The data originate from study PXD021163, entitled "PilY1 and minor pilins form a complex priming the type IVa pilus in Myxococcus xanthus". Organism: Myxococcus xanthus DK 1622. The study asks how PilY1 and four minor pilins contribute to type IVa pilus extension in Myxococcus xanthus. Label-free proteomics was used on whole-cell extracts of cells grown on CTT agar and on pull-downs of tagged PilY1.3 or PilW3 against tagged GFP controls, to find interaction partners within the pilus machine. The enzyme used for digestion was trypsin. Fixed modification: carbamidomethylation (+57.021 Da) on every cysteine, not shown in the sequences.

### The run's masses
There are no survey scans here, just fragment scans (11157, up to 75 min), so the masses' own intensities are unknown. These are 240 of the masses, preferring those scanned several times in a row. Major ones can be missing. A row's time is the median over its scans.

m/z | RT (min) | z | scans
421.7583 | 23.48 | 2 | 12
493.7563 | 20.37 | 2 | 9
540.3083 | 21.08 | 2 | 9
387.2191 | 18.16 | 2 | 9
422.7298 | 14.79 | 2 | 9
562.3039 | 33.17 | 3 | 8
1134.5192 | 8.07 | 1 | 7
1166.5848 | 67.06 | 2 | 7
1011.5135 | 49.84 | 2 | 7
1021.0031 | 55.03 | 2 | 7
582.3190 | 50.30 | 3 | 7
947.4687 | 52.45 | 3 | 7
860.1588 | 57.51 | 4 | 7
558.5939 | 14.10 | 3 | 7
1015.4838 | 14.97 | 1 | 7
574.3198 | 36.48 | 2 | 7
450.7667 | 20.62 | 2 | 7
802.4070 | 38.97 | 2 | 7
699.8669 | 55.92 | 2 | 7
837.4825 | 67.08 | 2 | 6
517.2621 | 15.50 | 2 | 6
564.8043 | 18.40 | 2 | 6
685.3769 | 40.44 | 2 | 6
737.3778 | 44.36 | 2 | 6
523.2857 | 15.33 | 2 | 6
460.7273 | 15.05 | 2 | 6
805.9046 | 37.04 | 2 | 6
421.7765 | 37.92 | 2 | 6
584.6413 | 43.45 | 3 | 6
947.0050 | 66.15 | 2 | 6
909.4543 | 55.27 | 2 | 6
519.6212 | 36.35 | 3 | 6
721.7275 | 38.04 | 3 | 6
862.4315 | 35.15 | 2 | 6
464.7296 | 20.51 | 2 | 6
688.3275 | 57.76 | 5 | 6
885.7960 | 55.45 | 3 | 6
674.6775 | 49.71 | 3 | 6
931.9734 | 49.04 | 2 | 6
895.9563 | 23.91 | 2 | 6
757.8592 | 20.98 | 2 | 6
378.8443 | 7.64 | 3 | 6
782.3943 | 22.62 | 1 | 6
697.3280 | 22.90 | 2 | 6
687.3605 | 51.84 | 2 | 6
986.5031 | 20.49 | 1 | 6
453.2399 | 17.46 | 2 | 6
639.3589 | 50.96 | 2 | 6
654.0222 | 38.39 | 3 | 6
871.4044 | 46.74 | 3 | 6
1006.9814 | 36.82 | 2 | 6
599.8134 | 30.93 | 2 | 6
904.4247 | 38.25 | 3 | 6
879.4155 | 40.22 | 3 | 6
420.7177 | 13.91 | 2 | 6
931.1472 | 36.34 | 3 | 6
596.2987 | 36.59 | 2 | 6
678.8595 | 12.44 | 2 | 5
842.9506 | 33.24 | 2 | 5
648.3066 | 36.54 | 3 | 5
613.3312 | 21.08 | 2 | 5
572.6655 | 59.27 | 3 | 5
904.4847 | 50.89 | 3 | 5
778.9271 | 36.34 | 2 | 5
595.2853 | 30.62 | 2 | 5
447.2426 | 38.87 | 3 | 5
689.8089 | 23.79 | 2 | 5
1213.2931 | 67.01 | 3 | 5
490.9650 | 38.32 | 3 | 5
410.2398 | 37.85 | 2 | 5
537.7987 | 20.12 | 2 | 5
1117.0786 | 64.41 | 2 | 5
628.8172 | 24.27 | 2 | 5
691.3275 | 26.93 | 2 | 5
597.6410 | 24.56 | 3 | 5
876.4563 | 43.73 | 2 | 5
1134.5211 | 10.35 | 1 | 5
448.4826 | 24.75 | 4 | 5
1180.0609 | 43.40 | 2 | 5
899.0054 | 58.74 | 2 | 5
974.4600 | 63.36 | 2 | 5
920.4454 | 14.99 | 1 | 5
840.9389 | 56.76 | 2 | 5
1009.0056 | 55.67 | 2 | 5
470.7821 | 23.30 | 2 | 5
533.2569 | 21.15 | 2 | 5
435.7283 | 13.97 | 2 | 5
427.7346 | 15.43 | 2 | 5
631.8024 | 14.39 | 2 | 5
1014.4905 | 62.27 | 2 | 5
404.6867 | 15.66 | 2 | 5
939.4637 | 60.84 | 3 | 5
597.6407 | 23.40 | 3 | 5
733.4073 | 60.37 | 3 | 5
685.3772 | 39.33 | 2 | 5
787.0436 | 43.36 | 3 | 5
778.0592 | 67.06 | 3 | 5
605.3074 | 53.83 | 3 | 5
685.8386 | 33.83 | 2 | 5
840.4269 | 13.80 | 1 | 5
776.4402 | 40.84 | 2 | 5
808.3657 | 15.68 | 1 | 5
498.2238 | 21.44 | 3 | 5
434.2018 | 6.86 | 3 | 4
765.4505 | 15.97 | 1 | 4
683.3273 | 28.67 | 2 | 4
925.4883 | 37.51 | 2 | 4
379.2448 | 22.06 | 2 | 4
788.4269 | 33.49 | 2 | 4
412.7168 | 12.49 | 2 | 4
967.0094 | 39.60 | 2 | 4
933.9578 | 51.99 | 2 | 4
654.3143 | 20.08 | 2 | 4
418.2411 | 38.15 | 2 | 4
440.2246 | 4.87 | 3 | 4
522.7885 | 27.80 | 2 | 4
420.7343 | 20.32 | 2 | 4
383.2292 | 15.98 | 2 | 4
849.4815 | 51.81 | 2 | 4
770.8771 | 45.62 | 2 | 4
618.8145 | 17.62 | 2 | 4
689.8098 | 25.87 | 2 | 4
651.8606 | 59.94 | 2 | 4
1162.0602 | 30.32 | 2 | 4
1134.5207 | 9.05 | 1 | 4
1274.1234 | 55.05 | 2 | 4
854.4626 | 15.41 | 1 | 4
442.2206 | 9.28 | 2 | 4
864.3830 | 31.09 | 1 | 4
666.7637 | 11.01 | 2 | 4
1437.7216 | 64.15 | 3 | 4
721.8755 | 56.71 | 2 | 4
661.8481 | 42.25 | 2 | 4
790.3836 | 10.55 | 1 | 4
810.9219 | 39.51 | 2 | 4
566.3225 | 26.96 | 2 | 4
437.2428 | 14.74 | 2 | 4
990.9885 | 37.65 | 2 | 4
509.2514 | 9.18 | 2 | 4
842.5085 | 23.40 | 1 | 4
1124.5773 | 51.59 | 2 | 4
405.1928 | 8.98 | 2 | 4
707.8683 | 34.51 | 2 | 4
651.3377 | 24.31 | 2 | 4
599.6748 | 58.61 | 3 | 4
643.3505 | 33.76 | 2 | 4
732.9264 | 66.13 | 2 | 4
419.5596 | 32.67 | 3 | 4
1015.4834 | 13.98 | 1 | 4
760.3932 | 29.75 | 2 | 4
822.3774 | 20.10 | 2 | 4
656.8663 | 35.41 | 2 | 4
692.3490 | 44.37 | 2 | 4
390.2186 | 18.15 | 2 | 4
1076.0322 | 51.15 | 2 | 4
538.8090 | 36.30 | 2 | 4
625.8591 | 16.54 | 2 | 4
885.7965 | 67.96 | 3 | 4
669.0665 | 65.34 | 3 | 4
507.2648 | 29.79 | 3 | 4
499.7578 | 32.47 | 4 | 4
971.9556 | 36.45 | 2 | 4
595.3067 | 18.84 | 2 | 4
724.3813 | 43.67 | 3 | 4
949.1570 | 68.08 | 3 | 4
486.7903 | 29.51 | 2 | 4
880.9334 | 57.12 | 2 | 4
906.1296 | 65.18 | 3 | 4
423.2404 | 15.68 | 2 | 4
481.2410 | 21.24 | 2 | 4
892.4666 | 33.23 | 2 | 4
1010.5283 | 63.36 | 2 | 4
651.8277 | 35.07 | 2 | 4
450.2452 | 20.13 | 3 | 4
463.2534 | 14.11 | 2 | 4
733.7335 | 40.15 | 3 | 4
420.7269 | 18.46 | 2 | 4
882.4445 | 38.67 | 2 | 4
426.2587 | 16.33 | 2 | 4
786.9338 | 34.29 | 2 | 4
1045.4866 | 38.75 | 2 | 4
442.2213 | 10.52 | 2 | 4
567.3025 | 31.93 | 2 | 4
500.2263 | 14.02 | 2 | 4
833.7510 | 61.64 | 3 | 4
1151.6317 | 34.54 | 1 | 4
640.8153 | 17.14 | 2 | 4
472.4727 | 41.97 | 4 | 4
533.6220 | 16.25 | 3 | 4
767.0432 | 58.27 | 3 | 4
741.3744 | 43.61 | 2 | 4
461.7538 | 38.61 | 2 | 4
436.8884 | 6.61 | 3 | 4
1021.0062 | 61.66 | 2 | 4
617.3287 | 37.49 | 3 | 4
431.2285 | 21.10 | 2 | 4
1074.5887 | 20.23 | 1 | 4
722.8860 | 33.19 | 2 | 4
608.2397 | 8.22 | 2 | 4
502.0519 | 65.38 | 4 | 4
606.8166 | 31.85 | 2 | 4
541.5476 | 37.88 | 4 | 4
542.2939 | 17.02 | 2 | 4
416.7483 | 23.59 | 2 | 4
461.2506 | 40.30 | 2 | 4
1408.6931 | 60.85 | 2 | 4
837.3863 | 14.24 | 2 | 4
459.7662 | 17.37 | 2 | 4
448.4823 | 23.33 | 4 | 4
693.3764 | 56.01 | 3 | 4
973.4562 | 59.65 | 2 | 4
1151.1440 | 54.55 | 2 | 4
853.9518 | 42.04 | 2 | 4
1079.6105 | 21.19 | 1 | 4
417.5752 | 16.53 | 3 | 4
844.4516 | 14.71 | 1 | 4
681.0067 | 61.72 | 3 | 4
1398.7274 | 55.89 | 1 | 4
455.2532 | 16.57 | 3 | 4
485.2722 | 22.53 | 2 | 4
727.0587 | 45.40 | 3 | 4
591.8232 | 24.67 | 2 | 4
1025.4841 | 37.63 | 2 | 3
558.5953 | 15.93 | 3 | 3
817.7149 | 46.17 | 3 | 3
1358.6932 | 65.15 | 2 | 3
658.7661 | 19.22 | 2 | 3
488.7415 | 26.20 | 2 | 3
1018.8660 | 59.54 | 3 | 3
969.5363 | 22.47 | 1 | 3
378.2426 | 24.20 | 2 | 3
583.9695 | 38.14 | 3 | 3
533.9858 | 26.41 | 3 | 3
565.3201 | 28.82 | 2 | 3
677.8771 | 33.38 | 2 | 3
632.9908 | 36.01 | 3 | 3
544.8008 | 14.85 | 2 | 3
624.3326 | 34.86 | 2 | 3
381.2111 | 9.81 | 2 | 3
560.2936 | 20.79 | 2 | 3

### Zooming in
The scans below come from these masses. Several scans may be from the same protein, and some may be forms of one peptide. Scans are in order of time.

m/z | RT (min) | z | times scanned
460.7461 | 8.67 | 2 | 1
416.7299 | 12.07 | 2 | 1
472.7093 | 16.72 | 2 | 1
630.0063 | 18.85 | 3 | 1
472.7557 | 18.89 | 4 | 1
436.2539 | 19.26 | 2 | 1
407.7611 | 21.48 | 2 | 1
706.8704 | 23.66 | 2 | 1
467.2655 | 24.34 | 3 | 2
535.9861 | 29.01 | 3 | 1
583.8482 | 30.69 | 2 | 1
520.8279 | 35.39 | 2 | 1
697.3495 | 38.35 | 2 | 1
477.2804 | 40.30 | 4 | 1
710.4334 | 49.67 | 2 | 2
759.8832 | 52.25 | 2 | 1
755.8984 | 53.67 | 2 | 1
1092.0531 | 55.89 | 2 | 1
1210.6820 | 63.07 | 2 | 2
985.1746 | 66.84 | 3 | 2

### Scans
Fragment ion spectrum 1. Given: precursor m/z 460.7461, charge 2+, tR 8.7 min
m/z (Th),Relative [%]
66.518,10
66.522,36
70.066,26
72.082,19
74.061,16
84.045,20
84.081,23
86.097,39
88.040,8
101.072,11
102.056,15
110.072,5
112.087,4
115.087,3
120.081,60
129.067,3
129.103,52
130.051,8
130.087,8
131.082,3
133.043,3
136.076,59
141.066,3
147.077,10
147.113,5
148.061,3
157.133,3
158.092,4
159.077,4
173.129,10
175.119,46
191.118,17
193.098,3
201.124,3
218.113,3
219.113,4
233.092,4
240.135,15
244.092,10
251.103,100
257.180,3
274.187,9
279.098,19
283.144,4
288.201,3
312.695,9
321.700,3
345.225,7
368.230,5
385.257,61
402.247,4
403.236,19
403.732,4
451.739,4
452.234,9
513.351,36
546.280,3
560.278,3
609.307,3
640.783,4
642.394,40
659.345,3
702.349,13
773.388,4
Candidate peptides:
  DYEKPLR (high)
From: VWFA domain-containing protein (MXAN_5665, Q1D0M0)
Explained peaks: 70.066 -> imm(P), 84.045 -> imm(E-H2O), 84.081 -> imm(K-NH3), 86.097 -> imm(L/I), 88.040 -> a1+, 102.056 -> imm(E), 112.087 -> imm(R-NH3), 136.076 -> imm(Y), 158.092 -> y1-NH3+, 175.119 -> y1+, 251.103 -> a2+, 257.180 -> y4++, 279.098 -> b2+, 288.201 -> y2+, 312.695 -> y5-H2O++, 321.700 -> y5++, 368.230 -> y3-NH3+, 385.257 -> y3+, 403.236 -> y6++, 451.739 -> parent-H2O++, 452.234 -> parent-NH3++, 513.351 -> y4+, 642.394 -> y5+

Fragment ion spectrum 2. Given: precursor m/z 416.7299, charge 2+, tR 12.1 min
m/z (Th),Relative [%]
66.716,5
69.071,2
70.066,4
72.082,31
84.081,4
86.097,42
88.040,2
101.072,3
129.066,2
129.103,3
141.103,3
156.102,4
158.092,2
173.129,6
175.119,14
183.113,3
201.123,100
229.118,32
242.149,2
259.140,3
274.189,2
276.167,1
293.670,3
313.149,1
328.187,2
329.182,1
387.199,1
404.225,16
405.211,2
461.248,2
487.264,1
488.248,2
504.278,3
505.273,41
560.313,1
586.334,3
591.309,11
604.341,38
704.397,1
Candidate peptides:
  DIVTGATR (high)
From: Isoquinoline 1-oxidoreductase, beta subunit (iorB, Q1DBH1)
Explained peaks: 72.082 -> imm(V), 86.097 -> imm(L/I), 88.040 -> a1+, 101.072 -> internal-GA-CO, 129.066 -> internal-GA, 158.092 -> y1-NH3+, 175.119 -> y1+, 201.123 -> a2+, 229.118 -> b2+, 259.140 -> y2-NH3+, 276.167 -> y2+, 293.670 -> y6-H2O++, 328.187 -> b3+, 329.182 -> internal-VTGA, 387.199 -> y4-NH3+, 404.225 -> y4+, 487.264 -> y5-H2O+, 488.248 -> y5-NH3+, 505.273 -> y5+, 586.334 -> y6-H2O+, 604.341 -> y6+

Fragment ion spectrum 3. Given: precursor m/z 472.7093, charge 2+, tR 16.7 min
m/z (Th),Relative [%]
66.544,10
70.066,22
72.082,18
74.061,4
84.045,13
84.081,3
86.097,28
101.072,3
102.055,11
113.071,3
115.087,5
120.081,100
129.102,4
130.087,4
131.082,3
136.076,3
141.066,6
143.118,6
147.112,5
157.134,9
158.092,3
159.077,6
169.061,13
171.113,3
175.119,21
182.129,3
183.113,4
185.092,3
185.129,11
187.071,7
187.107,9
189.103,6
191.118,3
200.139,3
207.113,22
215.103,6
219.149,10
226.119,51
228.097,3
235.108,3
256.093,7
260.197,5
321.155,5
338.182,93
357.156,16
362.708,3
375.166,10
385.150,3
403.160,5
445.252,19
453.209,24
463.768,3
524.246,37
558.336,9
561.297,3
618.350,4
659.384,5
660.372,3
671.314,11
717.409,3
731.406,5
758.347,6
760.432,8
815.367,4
Candidate peptides:
  EGSFADYR (high)
From: Isoquinoline 1-oxidoreductase, beta subunit (iorB, Q1DBH1)
Explained peaks: 84.045 -> imm(E-H2O), 102.055 -> a1+, 120.081 -> imm(F), 136.076 -> imm(Y), 158.092 -> y1-NH3+, 159.077 -> a2+, 169.061 -> b2-H2O+, 175.119 -> y1+, 187.071 -> b2+, 207.113 -> internal-SF-CO, 235.108 -> internal-SF, 256.093 -> b3-H2O+, 321.155 -> y2-NH3+, 338.182 -> y2+, 403.160 -> b4-H2O+, 453.209 -> y3+, 524.246 -> y4+, 671.314 -> y5+, 758.347 -> y6+, 815.367 -> y7+

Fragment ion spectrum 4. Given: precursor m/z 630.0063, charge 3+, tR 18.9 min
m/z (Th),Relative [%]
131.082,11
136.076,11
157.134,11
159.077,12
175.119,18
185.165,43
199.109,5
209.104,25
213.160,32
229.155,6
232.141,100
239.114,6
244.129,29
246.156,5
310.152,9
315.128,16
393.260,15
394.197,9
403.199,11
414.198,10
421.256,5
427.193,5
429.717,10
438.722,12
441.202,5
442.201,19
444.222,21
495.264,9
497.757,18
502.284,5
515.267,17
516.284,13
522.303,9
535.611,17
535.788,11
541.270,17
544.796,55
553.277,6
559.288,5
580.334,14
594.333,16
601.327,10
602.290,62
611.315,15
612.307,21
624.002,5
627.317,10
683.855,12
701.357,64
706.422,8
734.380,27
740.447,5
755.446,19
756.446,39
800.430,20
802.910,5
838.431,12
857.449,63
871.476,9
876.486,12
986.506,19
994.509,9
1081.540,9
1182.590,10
Candidate peptides:
  VLAHTLATSHGVVSAPDGR (high)
From: Isoquinoline 1-oxidoreductase, beta subunit (iorB, Q1DBH1)
Explained peaks: 131.082 -> internal-SA-CO, 159.077 -> internal-SA, 175.119 -> y1+, 185.165 -> a2+, 209.104 -> internal-AH, 213.160 -> b2+, 232.141 -> y2+, 239.114 -> internal-HT, 310.152 -> internal-AHT, 393.260 -> a4+, 421.256 -> b4+, 427.193 -> y4-NH3+, 444.222 -> y4+, 497.757 -> y10++, 516.284 -> b10++, 522.303 -> b5+, 535.611 -> y16+++, 535.788 -> b11-H2O++, 541.270 -> y11++, 544.796 -> b11++, 559.288 -> y17+++, 594.333 -> b12++, 602.290 -> y6+, 624.002 -> parent-H2O+++, 627.317 -> y13++, 683.855 -> y14++, 701.357 -> y7+, 706.422 -> b7+, 734.380 -> y15++, 800.430 -> y8+, 802.910 -> y16++, 838.431 -> y17++, 857.449 -> y9+, 876.486 -> b9-H2O+, 994.509 -> y10+, 1081.540 -> y11+, 1182.590 -> y12+

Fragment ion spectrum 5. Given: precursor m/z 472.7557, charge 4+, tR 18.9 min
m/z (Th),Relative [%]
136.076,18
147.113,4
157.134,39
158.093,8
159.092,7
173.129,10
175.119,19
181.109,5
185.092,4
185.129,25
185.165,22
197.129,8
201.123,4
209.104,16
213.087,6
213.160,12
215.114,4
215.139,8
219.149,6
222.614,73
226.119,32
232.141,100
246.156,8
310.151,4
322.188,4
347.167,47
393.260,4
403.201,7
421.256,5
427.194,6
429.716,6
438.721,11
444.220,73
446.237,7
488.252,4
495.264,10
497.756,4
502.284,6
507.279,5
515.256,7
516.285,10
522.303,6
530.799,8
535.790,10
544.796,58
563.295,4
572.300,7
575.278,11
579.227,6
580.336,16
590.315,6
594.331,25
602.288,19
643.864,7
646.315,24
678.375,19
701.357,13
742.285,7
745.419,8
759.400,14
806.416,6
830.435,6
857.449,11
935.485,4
The same neutral mass as scan 4, at another charge and at about the same time. Shared peaks include scan 4's b12++, y1+, y2+, y4+, y6+, y7+, y9+ and y10++.
Candidate peptides:
  VLAHTLATSHGVVSAPDGR (high)
From: Isoquinoline 1-oxidoreductase, beta subunit (iorB, Q1DBH1)
Explained peaks: 157.134 -> internal-LA-CO, 158.093 -> y1-NH3+, 175.119 -> y1+, 181.109 -> internal-AH-CO, 185.092 -> internal-PD-CO, 185.129 -> internal-LA, 185.165 -> a2+, 197.129 -> internal-TL-H2O, 209.104 -> internal-AH, 213.087 -> internal-PD, 213.160 -> b2+, 215.114 -> y2-NH3+, 215.139 -> internal-TL, 222.614 -> y4++, 232.141 -> y2+, 310.151 -> internal-AHT, 322.188 -> internal-LAH, 347.167 -> y3+, 393.260 -> a4+, 421.256 -> b4+, 427.194 -> y4-NH3+, 444.220 -> y4+, 497.756 -> y10++, 507.279 -> b10-H2O++, 515.256 -> y5+, 516.285 -> b10++, 522.303 -> b5+, 535.790 -> b11-H2O++, 544.796 -> b11++, 594.331 -> b12++, 602.288 -> y6+, 643.864 -> b13++, 678.375 -> b14-H2O++, 701.357 -> y7+, 857.449 -> y9+

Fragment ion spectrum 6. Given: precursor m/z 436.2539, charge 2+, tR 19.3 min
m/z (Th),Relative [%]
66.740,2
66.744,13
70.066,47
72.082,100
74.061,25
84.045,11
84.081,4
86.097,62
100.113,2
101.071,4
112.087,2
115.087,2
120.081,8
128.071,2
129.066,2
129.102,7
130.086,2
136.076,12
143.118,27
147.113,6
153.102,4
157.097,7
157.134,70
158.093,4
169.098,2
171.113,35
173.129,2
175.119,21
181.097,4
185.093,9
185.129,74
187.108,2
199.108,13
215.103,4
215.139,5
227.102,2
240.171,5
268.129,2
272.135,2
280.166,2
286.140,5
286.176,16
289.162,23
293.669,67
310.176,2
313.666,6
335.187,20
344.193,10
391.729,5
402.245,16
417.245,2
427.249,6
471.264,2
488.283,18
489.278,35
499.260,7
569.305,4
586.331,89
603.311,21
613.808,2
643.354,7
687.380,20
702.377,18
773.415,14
Candidate peptides:
  ALTPSIGGR (high)
From: Uncharacterized protein (MXAN_1170, Q1DD43)
Explained peaks: 70.066 -> imm(P), 74.061 -> imm(T), 86.097 -> imm(L/I), 112.087 -> imm(R-NH3), 143.118 -> internal-IG-CO, 157.097 -> internal-PS-CO, 157.134 -> a2+, 158.093 -> y1-NH3+, 171.113 -> internal-IG, 175.119 -> y1+, 181.097 -> internal-TP-H2O, 185.093 -> internal-PS, 185.129 -> b2+, 199.108 -> internal-TP, 215.139 -> internal-LT, 268.129 -> internal-TPS-H2O, 272.135 -> y3-NH3+, 286.140 -> internal-TPS, 286.176 -> b3+, 289.162 -> y3+, 293.669 -> y6++, 335.187 -> y7-H2O++, 344.193 -> y7++, 391.729 -> y8-H2O++, 402.245 -> y4+, 427.249 -> parent-H2O++, 471.264 -> y5-H2O+, 489.278 -> y5+, 569.305 -> y6-NH3+, 586.331 -> y6+, 687.380 -> y7+

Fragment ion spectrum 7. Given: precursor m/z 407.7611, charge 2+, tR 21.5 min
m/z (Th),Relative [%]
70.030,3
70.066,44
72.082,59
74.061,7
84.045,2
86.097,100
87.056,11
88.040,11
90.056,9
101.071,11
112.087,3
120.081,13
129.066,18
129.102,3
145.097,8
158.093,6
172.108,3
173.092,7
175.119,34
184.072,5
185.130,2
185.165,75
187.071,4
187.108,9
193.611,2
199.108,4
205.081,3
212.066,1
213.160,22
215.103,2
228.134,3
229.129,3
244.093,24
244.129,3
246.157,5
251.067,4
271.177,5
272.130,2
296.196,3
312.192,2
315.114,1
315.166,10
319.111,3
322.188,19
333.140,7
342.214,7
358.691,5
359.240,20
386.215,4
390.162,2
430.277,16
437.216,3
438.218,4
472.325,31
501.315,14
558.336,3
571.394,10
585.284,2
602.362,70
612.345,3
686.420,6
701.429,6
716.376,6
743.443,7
Candidate peptides:
  LVTAAALR (high)
From: Isoquinoline 1-oxidoreductase, beta subunit (iorB, Q1DBH1)
Explained peaks: 72.082 -> imm(V), 74.061 -> imm(T), 86.097 -> imm(L/I), 112.087 -> imm(R-NH3), 145.097 -> internal-TA-CO, 158.093 -> y1-NH3+, 173.092 -> internal-TA, 175.119 -> y1+, 185.130 -> internal-AL, 185.165 -> a2+, 213.160 -> b2+, 244.129 -> internal-TAA, 271.177 -> y2-NH3+, 296.196 -> b3-H2O+, 315.166 -> internal-TAAA, 342.214 -> y3-NH3+, 359.240 -> y3+, 430.277 -> y4+, 501.315 -> y5+, 602.362 -> y6+, 701.429 -> y7+

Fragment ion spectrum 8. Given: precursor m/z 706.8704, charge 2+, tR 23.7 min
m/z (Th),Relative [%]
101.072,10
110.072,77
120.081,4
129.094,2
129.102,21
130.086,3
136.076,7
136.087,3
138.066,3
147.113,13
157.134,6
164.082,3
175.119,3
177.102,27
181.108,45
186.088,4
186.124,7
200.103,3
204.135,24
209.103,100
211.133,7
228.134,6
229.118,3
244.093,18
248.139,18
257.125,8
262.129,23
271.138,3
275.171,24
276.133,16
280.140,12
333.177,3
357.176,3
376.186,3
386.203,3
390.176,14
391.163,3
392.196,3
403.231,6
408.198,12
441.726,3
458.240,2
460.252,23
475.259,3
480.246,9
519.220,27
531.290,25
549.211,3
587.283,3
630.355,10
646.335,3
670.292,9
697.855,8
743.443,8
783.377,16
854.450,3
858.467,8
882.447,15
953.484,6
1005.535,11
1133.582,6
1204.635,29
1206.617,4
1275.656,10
Candidate peptides:
  HAAQFDLVAGQAGK (high)
From: Peptidase, M3 (Thimet oligopeptidase) family (MXAN_7104, Q1CWK6)
Explained peaks: 101.072 -> imm(Q), 110.072 -> imm(H), 120.081 -> imm(F), 129.102 -> y1-H2O+, 130.086 -> y1-NH3+, 147.113 -> y1+, 181.108 -> a2+, 186.088 -> internal-GQ, 186.124 -> y2-H2O+, 200.103 -> internal-AQ, 204.135 -> y2+, 209.103 -> b2+, 228.134 -> internal-VAG, 229.118 -> internal-DL, 248.139 -> internal-QF-CO, 257.125 -> internal-AGQ, 262.129 -> b3-H2O+, 271.138 -> internal-AAQ, 275.171 -> y3+, 276.133 -> internal-QF, 280.140 -> b3+, 376.186 -> internal-FDL, 386.203 -> y4-NH3+, 391.163 -> internal-QFD, 392.196 -> b7++, 403.231 -> y4+, 408.198 -> b4+, 441.726 -> b8++, 460.252 -> y5+, 475.259 -> internal-FDLV, 531.290 -> y6+, 630.355 -> y7+, 670.292 -> b6+, 697.855 -> parent-H2O++, 743.443 -> y8+, 783.377 -> b7+, 854.450 -> a8+, 858.467 -> y9+, 882.447 -> b8+, 953.484 -> b9+, 1005.535 -> y10+, 1133.582 -> y11+, 1204.635 -> y12+, 1275.656 -> y13+

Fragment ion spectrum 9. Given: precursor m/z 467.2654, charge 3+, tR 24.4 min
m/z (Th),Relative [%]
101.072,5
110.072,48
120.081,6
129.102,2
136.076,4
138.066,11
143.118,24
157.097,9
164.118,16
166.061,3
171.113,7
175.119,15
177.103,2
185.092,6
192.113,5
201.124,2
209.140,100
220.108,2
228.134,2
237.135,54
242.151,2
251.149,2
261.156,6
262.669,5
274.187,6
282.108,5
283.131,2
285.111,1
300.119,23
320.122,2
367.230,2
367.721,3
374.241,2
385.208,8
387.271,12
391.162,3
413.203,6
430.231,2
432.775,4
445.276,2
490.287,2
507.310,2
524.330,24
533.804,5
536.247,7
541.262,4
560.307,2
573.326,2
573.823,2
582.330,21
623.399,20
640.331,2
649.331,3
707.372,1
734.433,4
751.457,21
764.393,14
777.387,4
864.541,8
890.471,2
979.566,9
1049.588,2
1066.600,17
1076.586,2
Candidate peptides:
  HVPSDIQVHLVR (high)
From: Isoquinoline 1-oxidoreductase, beta subunit (iorB, Q1DBH1)
Explained peaks: 101.072 -> imm(Q), 110.072 -> imm(H), 157.097 -> internal-PS-CO, 175.119 -> y1+, 185.092 -> internal-PS, 209.140 -> a2+, 237.135 -> b2+, 242.151 -> internal-IQ, 251.149 -> internal-HL, 262.669 -> y4++, 274.187 -> y2+, 282.108 -> internal-PSD-H2O, 300.119 -> internal-PSD, 367.721 -> y6-NH3++, 387.271 -> y3+, 413.203 -> internal-PSDI, 432.775 -> y7++, 490.287 -> y8++, 524.330 -> y4+, 533.804 -> y9++, 536.247 -> b5+, 541.262 -> internal-PSDIQ, 573.326 -> y10-H2O++, 573.823 -> y10-NH3++, 582.330 -> y10++, 623.399 -> y5+, 640.331 -> internal-PSDIQV, 649.331 -> b6+, 734.433 -> y6-NH3+, 751.457 -> y6+, 777.387 -> b7+, 864.541 -> y7+, 979.566 -> y8+, 1066.600 -> y9+
Likely also present: AVGFDAINK/2 at m/z 467.75, with 171.113 -> b2+, 228.134 -> b3+, 261.156 -> y2+, 374.241 -> y3+, 445.276 -> y4+, 560.307 -> y5+, 707.372 -> y6+, 764.393 -> y7+

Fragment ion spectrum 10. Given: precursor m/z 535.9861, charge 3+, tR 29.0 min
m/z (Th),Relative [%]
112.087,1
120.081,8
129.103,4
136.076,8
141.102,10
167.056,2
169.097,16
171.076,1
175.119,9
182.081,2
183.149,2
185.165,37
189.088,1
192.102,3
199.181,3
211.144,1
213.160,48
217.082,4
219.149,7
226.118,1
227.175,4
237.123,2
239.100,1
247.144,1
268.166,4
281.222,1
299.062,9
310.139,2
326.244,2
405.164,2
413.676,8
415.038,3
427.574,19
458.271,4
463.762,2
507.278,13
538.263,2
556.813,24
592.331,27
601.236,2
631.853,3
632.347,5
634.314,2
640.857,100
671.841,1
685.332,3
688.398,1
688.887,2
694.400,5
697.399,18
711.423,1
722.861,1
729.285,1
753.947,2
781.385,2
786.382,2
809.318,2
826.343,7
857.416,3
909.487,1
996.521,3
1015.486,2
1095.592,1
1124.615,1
Candidate peptides:
  VLLPAVSSQPRPVSR (high)
From: Isoquinoline 1-oxidoreductase, beta subunit (iorB, Q1DBH1)
Explained peaks: 112.087 -> imm(R-NH3), 141.102 -> internal-PA-CO, 169.097 -> internal-PA, 175.119 -> y1+, 183.149 -> internal-LP-CO, 185.165 -> a2+, 199.181 -> internal-LL-CO, 211.144 -> internal-LP, 213.160 -> b2+, 226.118 -> internal-QP, 227.175 -> internal-LL, 268.166 -> internal-PAV, 326.244 -> b3+, 427.574 -> y12+++, 458.271 -> y4+, 463.762 -> y8++, 507.278 -> y9++, 556.813 -> y10++, 592.331 -> y11++, 631.853 -> y12-H2O++, 632.347 -> y12-NH3++, 640.857 -> y12++, 688.398 -> y13-H2O++, 688.887 -> y13-NH3++, 694.400 -> y6-NH3+, 697.399 -> y13++, 711.423 -> y6+, 753.947 -> y14++, 909.487 -> y8-NH3+, 996.521 -> y9-NH3+, 1095.592 -> y10-NH3+

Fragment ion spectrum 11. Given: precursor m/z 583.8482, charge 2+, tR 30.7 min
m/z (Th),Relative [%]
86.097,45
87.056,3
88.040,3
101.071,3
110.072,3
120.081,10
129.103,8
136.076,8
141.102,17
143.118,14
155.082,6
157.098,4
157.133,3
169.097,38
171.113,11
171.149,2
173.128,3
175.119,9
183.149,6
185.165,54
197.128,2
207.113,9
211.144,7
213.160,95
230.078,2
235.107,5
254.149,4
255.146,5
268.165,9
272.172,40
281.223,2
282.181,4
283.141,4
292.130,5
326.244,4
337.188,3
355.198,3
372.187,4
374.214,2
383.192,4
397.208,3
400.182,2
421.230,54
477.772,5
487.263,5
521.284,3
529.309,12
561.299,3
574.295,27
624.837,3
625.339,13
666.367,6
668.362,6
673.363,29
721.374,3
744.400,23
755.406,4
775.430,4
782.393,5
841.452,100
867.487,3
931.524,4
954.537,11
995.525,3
Compared with scan 10, the neutral mass is about 439.25 Da lighter. Recurring here: scan 10's b2+, b3+ and y1+. Shifted by that mass, divided by the ion's charge: scan 10's y6+ to 272.172 (y2+ here), y10++ to 337.188 (y6++ here), y12++ to 421.230 (y8++ here), y13++ to 477.772 (y9++ here).
Candidate peptides:
  VLLPAVSSQPR (high)
From: Isoquinoline 1-oxidoreductase, beta subunit (iorB, Q1DBH1)
Explained peaks: 86.097 -> imm(L/I), 101.071 -> imm(Q), 141.102 -> internal-PA-CO, 143.118 -> internal-AV-CO, 169.097 -> internal-PA, 171.113 -> internal-AV, 175.119 -> y1+, 183.149 -> internal-LP-CO, 185.165 -> a2+, 211.144 -> internal-LP, 213.160 -> b2+, 255.146 -> y2-NH3+, 268.165 -> internal-PAV, 272.172 -> y2+, 282.181 -> internal-LPA, 326.244 -> b3+, 337.188 -> y6++, 355.198 -> internal-PAVS, 400.182 -> internal-SSQP, 421.230 -> y8++, 477.772 -> y9++, 487.263 -> y4+, 574.295 -> y5+, 673.363 -> y6+, 744.400 -> y7+, 841.452 -> y8+, 954.537 -> y9+

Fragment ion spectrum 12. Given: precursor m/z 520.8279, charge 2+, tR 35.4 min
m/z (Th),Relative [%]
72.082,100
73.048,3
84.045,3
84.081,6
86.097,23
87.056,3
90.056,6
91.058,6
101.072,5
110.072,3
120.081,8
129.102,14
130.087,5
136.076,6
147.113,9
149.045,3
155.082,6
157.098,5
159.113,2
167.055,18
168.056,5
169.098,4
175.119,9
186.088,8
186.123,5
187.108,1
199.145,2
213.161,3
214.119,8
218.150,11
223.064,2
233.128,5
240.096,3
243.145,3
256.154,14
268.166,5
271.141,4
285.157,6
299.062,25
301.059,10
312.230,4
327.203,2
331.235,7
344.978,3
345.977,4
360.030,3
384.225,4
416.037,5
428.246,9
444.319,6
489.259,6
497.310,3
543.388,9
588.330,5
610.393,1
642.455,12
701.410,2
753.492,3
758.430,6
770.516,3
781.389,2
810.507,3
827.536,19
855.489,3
Candidate peptides:
  GGVGQVVLLAK (high)
From: Conserved domain protein (MXAN_5334, Q1D1I9)
Explained peaks: 72.082 -> imm(V), 84.045 -> imm(Q-NH3), 84.081 -> imm(K-NH3), 86.097 -> imm(L/I), 87.056 -> a2+, 101.072 -> imm(Q), 129.102 -> y1-H2O+, 130.087 -> y1-NH3+, 147.113 -> y1+, 157.098 -> internal-GV, 186.088 -> internal-GQ, 186.123 -> a3+, 199.145 -> internal-VV, 213.161 -> internal-VL, 214.119 -> b3+, 218.150 -> y2+, 243.145 -> a4+, 271.141 -> b4+, 285.157 -> internal-VGQ, 312.230 -> internal-VVL, 327.203 -> internal-QVV, 331.235 -> y3+, 384.225 -> internal-VGQV, 444.319 -> y4+, 543.388 -> y5+, 642.455 -> y6+, 753.492 -> y7-NH3+, 770.516 -> y7+, 810.507 -> y8-NH3+, 827.536 -> y8+

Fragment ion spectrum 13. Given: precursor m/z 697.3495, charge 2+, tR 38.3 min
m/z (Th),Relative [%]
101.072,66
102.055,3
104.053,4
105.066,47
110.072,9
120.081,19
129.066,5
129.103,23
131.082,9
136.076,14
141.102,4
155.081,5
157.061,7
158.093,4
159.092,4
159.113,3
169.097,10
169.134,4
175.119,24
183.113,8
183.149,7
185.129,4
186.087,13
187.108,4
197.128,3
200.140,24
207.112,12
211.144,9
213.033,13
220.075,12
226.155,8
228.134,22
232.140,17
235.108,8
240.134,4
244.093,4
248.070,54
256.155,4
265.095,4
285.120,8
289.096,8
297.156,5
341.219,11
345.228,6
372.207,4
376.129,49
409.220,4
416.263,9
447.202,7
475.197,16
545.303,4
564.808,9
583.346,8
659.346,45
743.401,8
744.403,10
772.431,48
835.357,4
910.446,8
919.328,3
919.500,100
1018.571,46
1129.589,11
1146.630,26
Candidate peptides:
  SCQVFINEALGR (high)
From: Conserved domain protein (MXAN_5334, Q1D1I9)
Explained peaks: 101.072 -> imm(Q), 102.055 -> imm(E), 120.081 -> imm(F), 158.093 -> y1-NH3+, 175.119 -> y1+, 185.129 -> internal-AL, 200.140 -> internal-QV-CO, 220.075 -> a2+, 228.134 -> internal-QV, 232.140 -> y2+, 244.093 -> internal-NE, 248.070 -> b2+, 289.096 -> internal-CQ, 345.228 -> y3+, 376.129 -> b3+, 416.263 -> y4+, 447.202 -> a4+, 475.197 -> b4+, 545.303 -> y5+, 564.808 -> y10-H2O++, 659.346 -> y6+, 772.431 -> y7+, 919.500 -> y8+, 1018.571 -> y9+, 1129.589 -> y10-NH3+, 1146.630 -> y10+

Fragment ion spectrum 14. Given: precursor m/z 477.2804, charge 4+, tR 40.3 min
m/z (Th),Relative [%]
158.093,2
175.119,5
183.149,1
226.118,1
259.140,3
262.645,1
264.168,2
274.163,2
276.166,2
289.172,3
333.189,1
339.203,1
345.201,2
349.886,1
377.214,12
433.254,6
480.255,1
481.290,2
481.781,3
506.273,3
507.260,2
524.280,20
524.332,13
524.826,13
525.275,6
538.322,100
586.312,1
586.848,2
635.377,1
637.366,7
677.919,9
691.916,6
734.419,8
Candidate peptides:
  LRDGIGPRPLPPLFTTR (high)
From: Isoquinoline 1-oxidoreductase, beta subunit (iorB, Q1DBH1)
Explained peaks: 158.093 -> y1-NH3+, 175.119 -> y1+, 259.140 -> y2-NH3+, 262.645 -> y4++, 276.166 -> y2+, 289.172 -> b8+++, 377.214 -> y3+, 433.254 -> b8++, 481.781 -> b9++, 506.273 -> y4-H2O+, 507.260 -> y4-NH3+, 524.280 -> y4+, 538.322 -> b10++, 586.848 -> b11++, 635.377 -> b12++, 637.366 -> y5+, 691.916 -> b13++, 734.419 -> y6+

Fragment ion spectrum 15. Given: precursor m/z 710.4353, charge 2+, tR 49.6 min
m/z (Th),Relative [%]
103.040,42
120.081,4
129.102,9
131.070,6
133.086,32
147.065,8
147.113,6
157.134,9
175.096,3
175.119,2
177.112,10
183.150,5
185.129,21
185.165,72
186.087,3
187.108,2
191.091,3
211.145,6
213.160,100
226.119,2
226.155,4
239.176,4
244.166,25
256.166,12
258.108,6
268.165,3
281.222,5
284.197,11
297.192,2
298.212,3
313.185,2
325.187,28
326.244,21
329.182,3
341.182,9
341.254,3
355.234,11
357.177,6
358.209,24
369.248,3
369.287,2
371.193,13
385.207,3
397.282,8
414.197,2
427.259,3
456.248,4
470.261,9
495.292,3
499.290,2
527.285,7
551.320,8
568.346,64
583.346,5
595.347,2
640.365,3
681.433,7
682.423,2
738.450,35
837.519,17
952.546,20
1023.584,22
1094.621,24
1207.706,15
Candidate peptides:
  IVIAADVGLPINPK (high)
From: Isoquinoline 1-oxidoreductase, beta subunit (iorB, Q1DBH1)
Explained peaks: 129.102 -> y1-H2O+, 147.113 -> y1+, 157.134 -> internal-IA-CO, 183.150 -> internal-LP-CO, 185.129 -> internal-IA, 185.165 -> a2+, 211.145 -> internal-LP, 213.160 -> b2+, 226.155 -> y2-H2O+, 244.166 -> y2+, 256.166 -> internal-IAA, 258.108 -> internal-AAD, 268.165 -> internal-GLP, 284.197 -> internal-VIA, 325.187 -> internal-PIN, 326.244 -> b3+, 341.182 -> y3-NH3+, 355.234 -> internal-VIAA, 357.177 -> internal-AADV, 358.209 -> y3+, 369.287 -> a4+, 371.193 -> internal-IAAD, 385.207 -> internal-DVGL, 397.282 -> b4+, 551.320 -> y5-NH3+, 568.346 -> y5+, 583.346 -> b6+, 595.347 -> y12-H2O++, 681.433 -> y6+, 738.450 -> y7+, 837.519 -> y8+, 952.546 -> y9+, 1023.584 -> y10+, 1094.621 -> y11+, 1207.706 -> y12+

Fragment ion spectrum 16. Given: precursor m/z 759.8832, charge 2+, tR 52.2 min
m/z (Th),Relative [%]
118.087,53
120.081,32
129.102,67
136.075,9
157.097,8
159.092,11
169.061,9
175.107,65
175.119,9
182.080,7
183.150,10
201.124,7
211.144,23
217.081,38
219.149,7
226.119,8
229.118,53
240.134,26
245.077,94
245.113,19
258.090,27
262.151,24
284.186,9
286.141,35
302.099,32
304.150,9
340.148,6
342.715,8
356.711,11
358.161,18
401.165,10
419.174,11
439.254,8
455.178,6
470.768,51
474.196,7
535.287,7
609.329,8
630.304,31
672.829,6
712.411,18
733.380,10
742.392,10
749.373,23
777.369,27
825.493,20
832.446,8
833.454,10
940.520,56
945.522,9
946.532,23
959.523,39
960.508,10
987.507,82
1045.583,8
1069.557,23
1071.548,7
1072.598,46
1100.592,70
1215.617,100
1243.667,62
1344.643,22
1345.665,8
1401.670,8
Candidate peptides:
  GSMPTRFPILDEGV (high)
From: Isoquinoline 1-oxidoreductase, beta subunit (iorB, Q1DBH1)
Explained peaks: 118.087 -> y1+, 120.081 -> imm(F), 157.097 -> y2-H2O+, 175.107 -> y2+, 183.150 -> internal-PI-CO, 201.124 -> internal-LD-CO, 211.144 -> internal-PI, 217.081 -> internal-DE-CO, 229.118 -> internal-LD, 245.077 -> internal-DE, 258.090 -> b3-H2O+, 286.141 -> y3-H2O+, 302.099 -> internal-DEG, 304.150 -> y3+, 340.148 -> internal-LDE-H2O, 358.161 -> internal-LDE, 401.165 -> y4-H2O+, 419.174 -> y4+, 439.254 -> internal-PILD, 474.196 -> b5+, 630.304 -> b6+, 672.829 -> b12++, 712.411 -> internal-PTRFPI, 742.392 -> y7+, 749.373 -> a7+, 777.369 -> b7+, 987.507 -> b9+, 1045.583 -> y9+, 1072.598 -> a10+, 1100.592 -> b10+, 1215.617 -> b11+, 1243.667 -> y11+, 1344.643 -> b12+, 1401.670 -> b13+

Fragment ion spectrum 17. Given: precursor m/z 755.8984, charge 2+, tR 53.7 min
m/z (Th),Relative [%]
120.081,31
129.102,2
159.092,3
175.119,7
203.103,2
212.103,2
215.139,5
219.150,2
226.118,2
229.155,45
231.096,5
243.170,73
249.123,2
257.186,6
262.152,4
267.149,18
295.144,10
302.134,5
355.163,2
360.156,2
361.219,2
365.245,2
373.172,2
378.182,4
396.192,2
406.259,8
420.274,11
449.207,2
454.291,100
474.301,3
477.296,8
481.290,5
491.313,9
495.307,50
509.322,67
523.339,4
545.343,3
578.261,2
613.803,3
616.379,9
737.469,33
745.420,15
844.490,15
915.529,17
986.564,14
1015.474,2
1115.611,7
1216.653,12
Candidate peptides:
  FFTEAAVEAALVSR (high)
From: Isoquinoline 1-oxidoreductase, beta subunit (iorB, Q1DBH1)
Explained peaks: 120.081 -> imm(F), 175.119 -> y1+, 262.152 -> y2+, 267.149 -> a2+, 295.144 -> b2+, 302.134 -> internal-TEA, 361.219 -> y3+, 373.172 -> internal-TEAA, 378.182 -> b3-H2O+, 396.192 -> b3+, 449.207 -> internal-FTEA, 474.301 -> y4+, 545.343 -> y5+, 578.261 -> b5-H2O+, 616.379 -> y6+, 745.420 -> y7+, 844.490 -> y8+, 915.529 -> y9+, 986.564 -> y10+, 1115.611 -> y11+, 1216.653 -> y12+

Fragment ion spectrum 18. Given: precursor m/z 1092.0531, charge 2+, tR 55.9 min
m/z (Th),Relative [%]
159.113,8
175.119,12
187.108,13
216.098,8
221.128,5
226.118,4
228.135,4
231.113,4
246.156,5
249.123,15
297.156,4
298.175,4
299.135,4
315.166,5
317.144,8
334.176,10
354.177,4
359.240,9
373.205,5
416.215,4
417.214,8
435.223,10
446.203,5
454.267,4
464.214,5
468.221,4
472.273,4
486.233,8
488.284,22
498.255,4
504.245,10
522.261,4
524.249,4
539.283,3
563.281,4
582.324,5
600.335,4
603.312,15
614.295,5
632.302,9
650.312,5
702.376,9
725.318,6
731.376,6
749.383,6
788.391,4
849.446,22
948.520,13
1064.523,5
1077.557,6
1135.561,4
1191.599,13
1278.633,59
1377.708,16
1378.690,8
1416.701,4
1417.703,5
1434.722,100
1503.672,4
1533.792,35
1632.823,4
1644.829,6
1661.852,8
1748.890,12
Candidate peptides:
  SVFTSQVGVSNEVFVDELAR (high)
From: Isoquinoline 1-oxidoreductase, beta subunit (iorB, Q1DBH1)
Explained peaks: 159.113 -> a2+, 175.119 -> y1+, 187.108 -> b2+, 216.098 -> internal-SQ, 221.128 -> internal-FT-CO, 228.135 -> internal-QV, 231.113 -> internal-FT-H2O, 246.156 -> y2+, 249.123 -> internal-FT, 297.156 -> internal-SQV-H2O, 299.135 -> internal-TSQ-H2O, 315.166 -> internal-SQV, 317.144 -> internal-TSQ, 334.176 -> b3+, 359.240 -> y3+, 416.215 -> internal-TSQV, 417.214 -> b4-H2O+, 435.223 -> b4+, 464.214 -> internal-FTSQ, 488.284 -> y4+, 504.245 -> b5-H2O+, 522.261 -> b5+, 603.312 -> y5+, 632.302 -> b6-H2O+, 650.312 -> b6+, 702.376 -> y6+, 731.376 -> b7-H2O+, 749.383 -> b7+, 788.391 -> b8-H2O+, 849.446 -> y7+, 948.520 -> y8+, 1077.557 -> y9+, 1191.599 -> y10+, 1278.633 -> y11+, 1377.708 -> y12+, 1416.701 -> y13-H2O+, 1417.703 -> y13-NH3+, 1434.722 -> y13+, 1533.792 -> y14+, 1644.829 -> y15-NH3+, 1661.852 -> y15+, 1748.890 -> y16+

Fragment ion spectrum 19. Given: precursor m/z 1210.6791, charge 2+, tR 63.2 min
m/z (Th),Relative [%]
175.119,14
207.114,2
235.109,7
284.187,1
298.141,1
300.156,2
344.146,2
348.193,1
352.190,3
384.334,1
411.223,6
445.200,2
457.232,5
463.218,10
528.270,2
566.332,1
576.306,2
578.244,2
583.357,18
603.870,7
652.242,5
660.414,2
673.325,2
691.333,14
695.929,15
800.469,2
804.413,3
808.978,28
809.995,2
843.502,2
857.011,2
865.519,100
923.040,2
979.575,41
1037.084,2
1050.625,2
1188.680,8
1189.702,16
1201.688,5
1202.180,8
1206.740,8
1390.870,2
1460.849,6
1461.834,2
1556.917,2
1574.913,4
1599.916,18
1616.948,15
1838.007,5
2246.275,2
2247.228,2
Candidate peptides:
  YALDLDIPEALPTVVARPPTLR (high)
From: Isoquinoline 1-oxidoreductase, beta subunit (iorB, Q1DBH1)
Explained peaks: 175.119 -> y1+, 207.114 -> a2+, 235.109 -> b2+, 298.141 -> internal-PEA, 300.156 -> internal-ALD, 344.146 -> internal-DLD, 348.193 -> b3+, 411.223 -> internal-IPEA, 457.232 -> internal-LDLD, 463.218 -> b4+, 566.332 -> y5-NH3+, 576.306 -> b5+, 583.357 -> y5+, 603.870 -> y11++, 660.414 -> y12++, 673.325 -> b6-H2O+, 691.333 -> b6+, 695.929 -> y13++, 800.469 -> y15-NH3++, 804.413 -> b7+, 808.978 -> y15++, 857.011 -> y16-NH3++, 865.519 -> y16++, 923.040 -> y17++, 979.575 -> y18++, 1037.084 -> y19++, 1189.702 -> y11-NH3+, 1201.688 -> parent-H2O++, 1202.180 -> parent-NH3++, 1206.740 -> y11+, 1390.870 -> y13+, 1599.916 -> y15-NH3+, 1616.948 -> y15+, 1838.007 -> b17+, 2246.275 -> b21+

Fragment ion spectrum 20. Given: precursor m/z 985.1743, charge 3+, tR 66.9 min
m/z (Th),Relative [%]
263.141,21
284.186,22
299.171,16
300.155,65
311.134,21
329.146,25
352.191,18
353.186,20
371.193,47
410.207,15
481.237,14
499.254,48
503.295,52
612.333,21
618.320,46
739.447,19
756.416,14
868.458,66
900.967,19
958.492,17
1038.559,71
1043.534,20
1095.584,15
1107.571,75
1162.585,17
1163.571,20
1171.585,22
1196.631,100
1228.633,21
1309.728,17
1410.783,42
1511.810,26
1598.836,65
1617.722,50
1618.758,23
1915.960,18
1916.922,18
Candidate peptides:
  GIEAQLQGAAVDAMSTTLSAGIHIDAGTVR (high)
From: Isoquinoline 1-oxidoreductase, beta subunit (iorB, Q1DBH1)
Explained peaks: 299.171 -> internal-LQG, 300.155 -> b3+, 311.134 -> internal-EAQ-H2O, 329.146 -> internal-EAQ, 353.186 -> b4-H2O+, 371.193 -> b4+, 481.237 -> b5-H2O+, 499.254 -> b5+, 503.295 -> y5+, 612.333 -> b6+, 618.320 -> y6+, 756.416 -> y15++, 868.458 -> b9+, 900.967 -> y18++, 958.492 -> y19++, 1038.559 -> b11+, 1043.534 -> y21++, 1107.571 -> y23++, 1162.585 -> y24-H2O++, 1171.585 -> y24++, 1196.631 -> y12+, 1309.728 -> y13+, 1410.783 -> y14+, 1511.810 -> y15+, 1598.836 -> y16+, 1915.960 -> b20+

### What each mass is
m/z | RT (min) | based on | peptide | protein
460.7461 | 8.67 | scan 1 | DYEKPLR | VWFA domain-containing protein (Q1D0M0)
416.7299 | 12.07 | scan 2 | DIVTGATR | iorB
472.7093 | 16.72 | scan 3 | EGSFADYR | iorB
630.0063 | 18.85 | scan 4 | VLAHTLATSHGVVSAPDGR | iorB
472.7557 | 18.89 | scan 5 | VLAHTLATSHGVVSAPDGR | iorB
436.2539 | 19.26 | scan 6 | ALTPSIGGR | Uncharacterized protein (Q1DD43)
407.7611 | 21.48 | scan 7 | LVTAAALR | iorB
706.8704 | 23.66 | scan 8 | HAAQFDLVAGQAGK | Peptidase, M3 (Thimet oligopeptidase) family (Q1CWK6)
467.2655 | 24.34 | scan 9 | HVPSDIQVHLVR | iorB
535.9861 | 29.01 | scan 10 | VLLPAVSSQPRPVSR | iorB
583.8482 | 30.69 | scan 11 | VLLPAVSSQPR | iorB
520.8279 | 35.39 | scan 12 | GGVGQVVLLAK | Conserved domain protein (Q1D1I9)
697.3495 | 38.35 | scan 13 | SCQVFINEALGR | Conserved domain protein (Q1D1I9)
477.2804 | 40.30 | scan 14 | LRDGIGPRPLPPLFTTR | iorB
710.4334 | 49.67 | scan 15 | IVIAADVGLPINPK | iorB
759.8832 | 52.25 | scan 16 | GSMPTRFPILDEGV | iorB
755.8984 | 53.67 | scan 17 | FFTEAAVEAALVSR | iorB
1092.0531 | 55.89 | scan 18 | SVFTSQVGVSNEVFVDELAR | iorB
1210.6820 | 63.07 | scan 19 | YALDLDIPEALPTVVARPPTLR | iorB
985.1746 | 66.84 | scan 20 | GIEAQLQGAAVDAMSTTLSAGIHIDAGTVR | iorB

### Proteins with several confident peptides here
- Scans 2, 3, 4, 5, 7, 9, 10, 11, 14, 15, 16, 17, 18, 19 and 20: 14 peptides of Isoquinoline 1-oxidoreductase, beta subunit (iorB, Q1DBH1). These scans cover residues 140-147, 150-168, 182-196, 211-240, 305-321, 395-408, 517-536, 608-659, 665-676 and 705-718 of its 718 residues.
- Scans 12 and 13: 2 peptides of Conserved domain protein (MXAN_5334, Q1D1I9). These scans cover residues 70-80 and 86-97 of its 254 residues.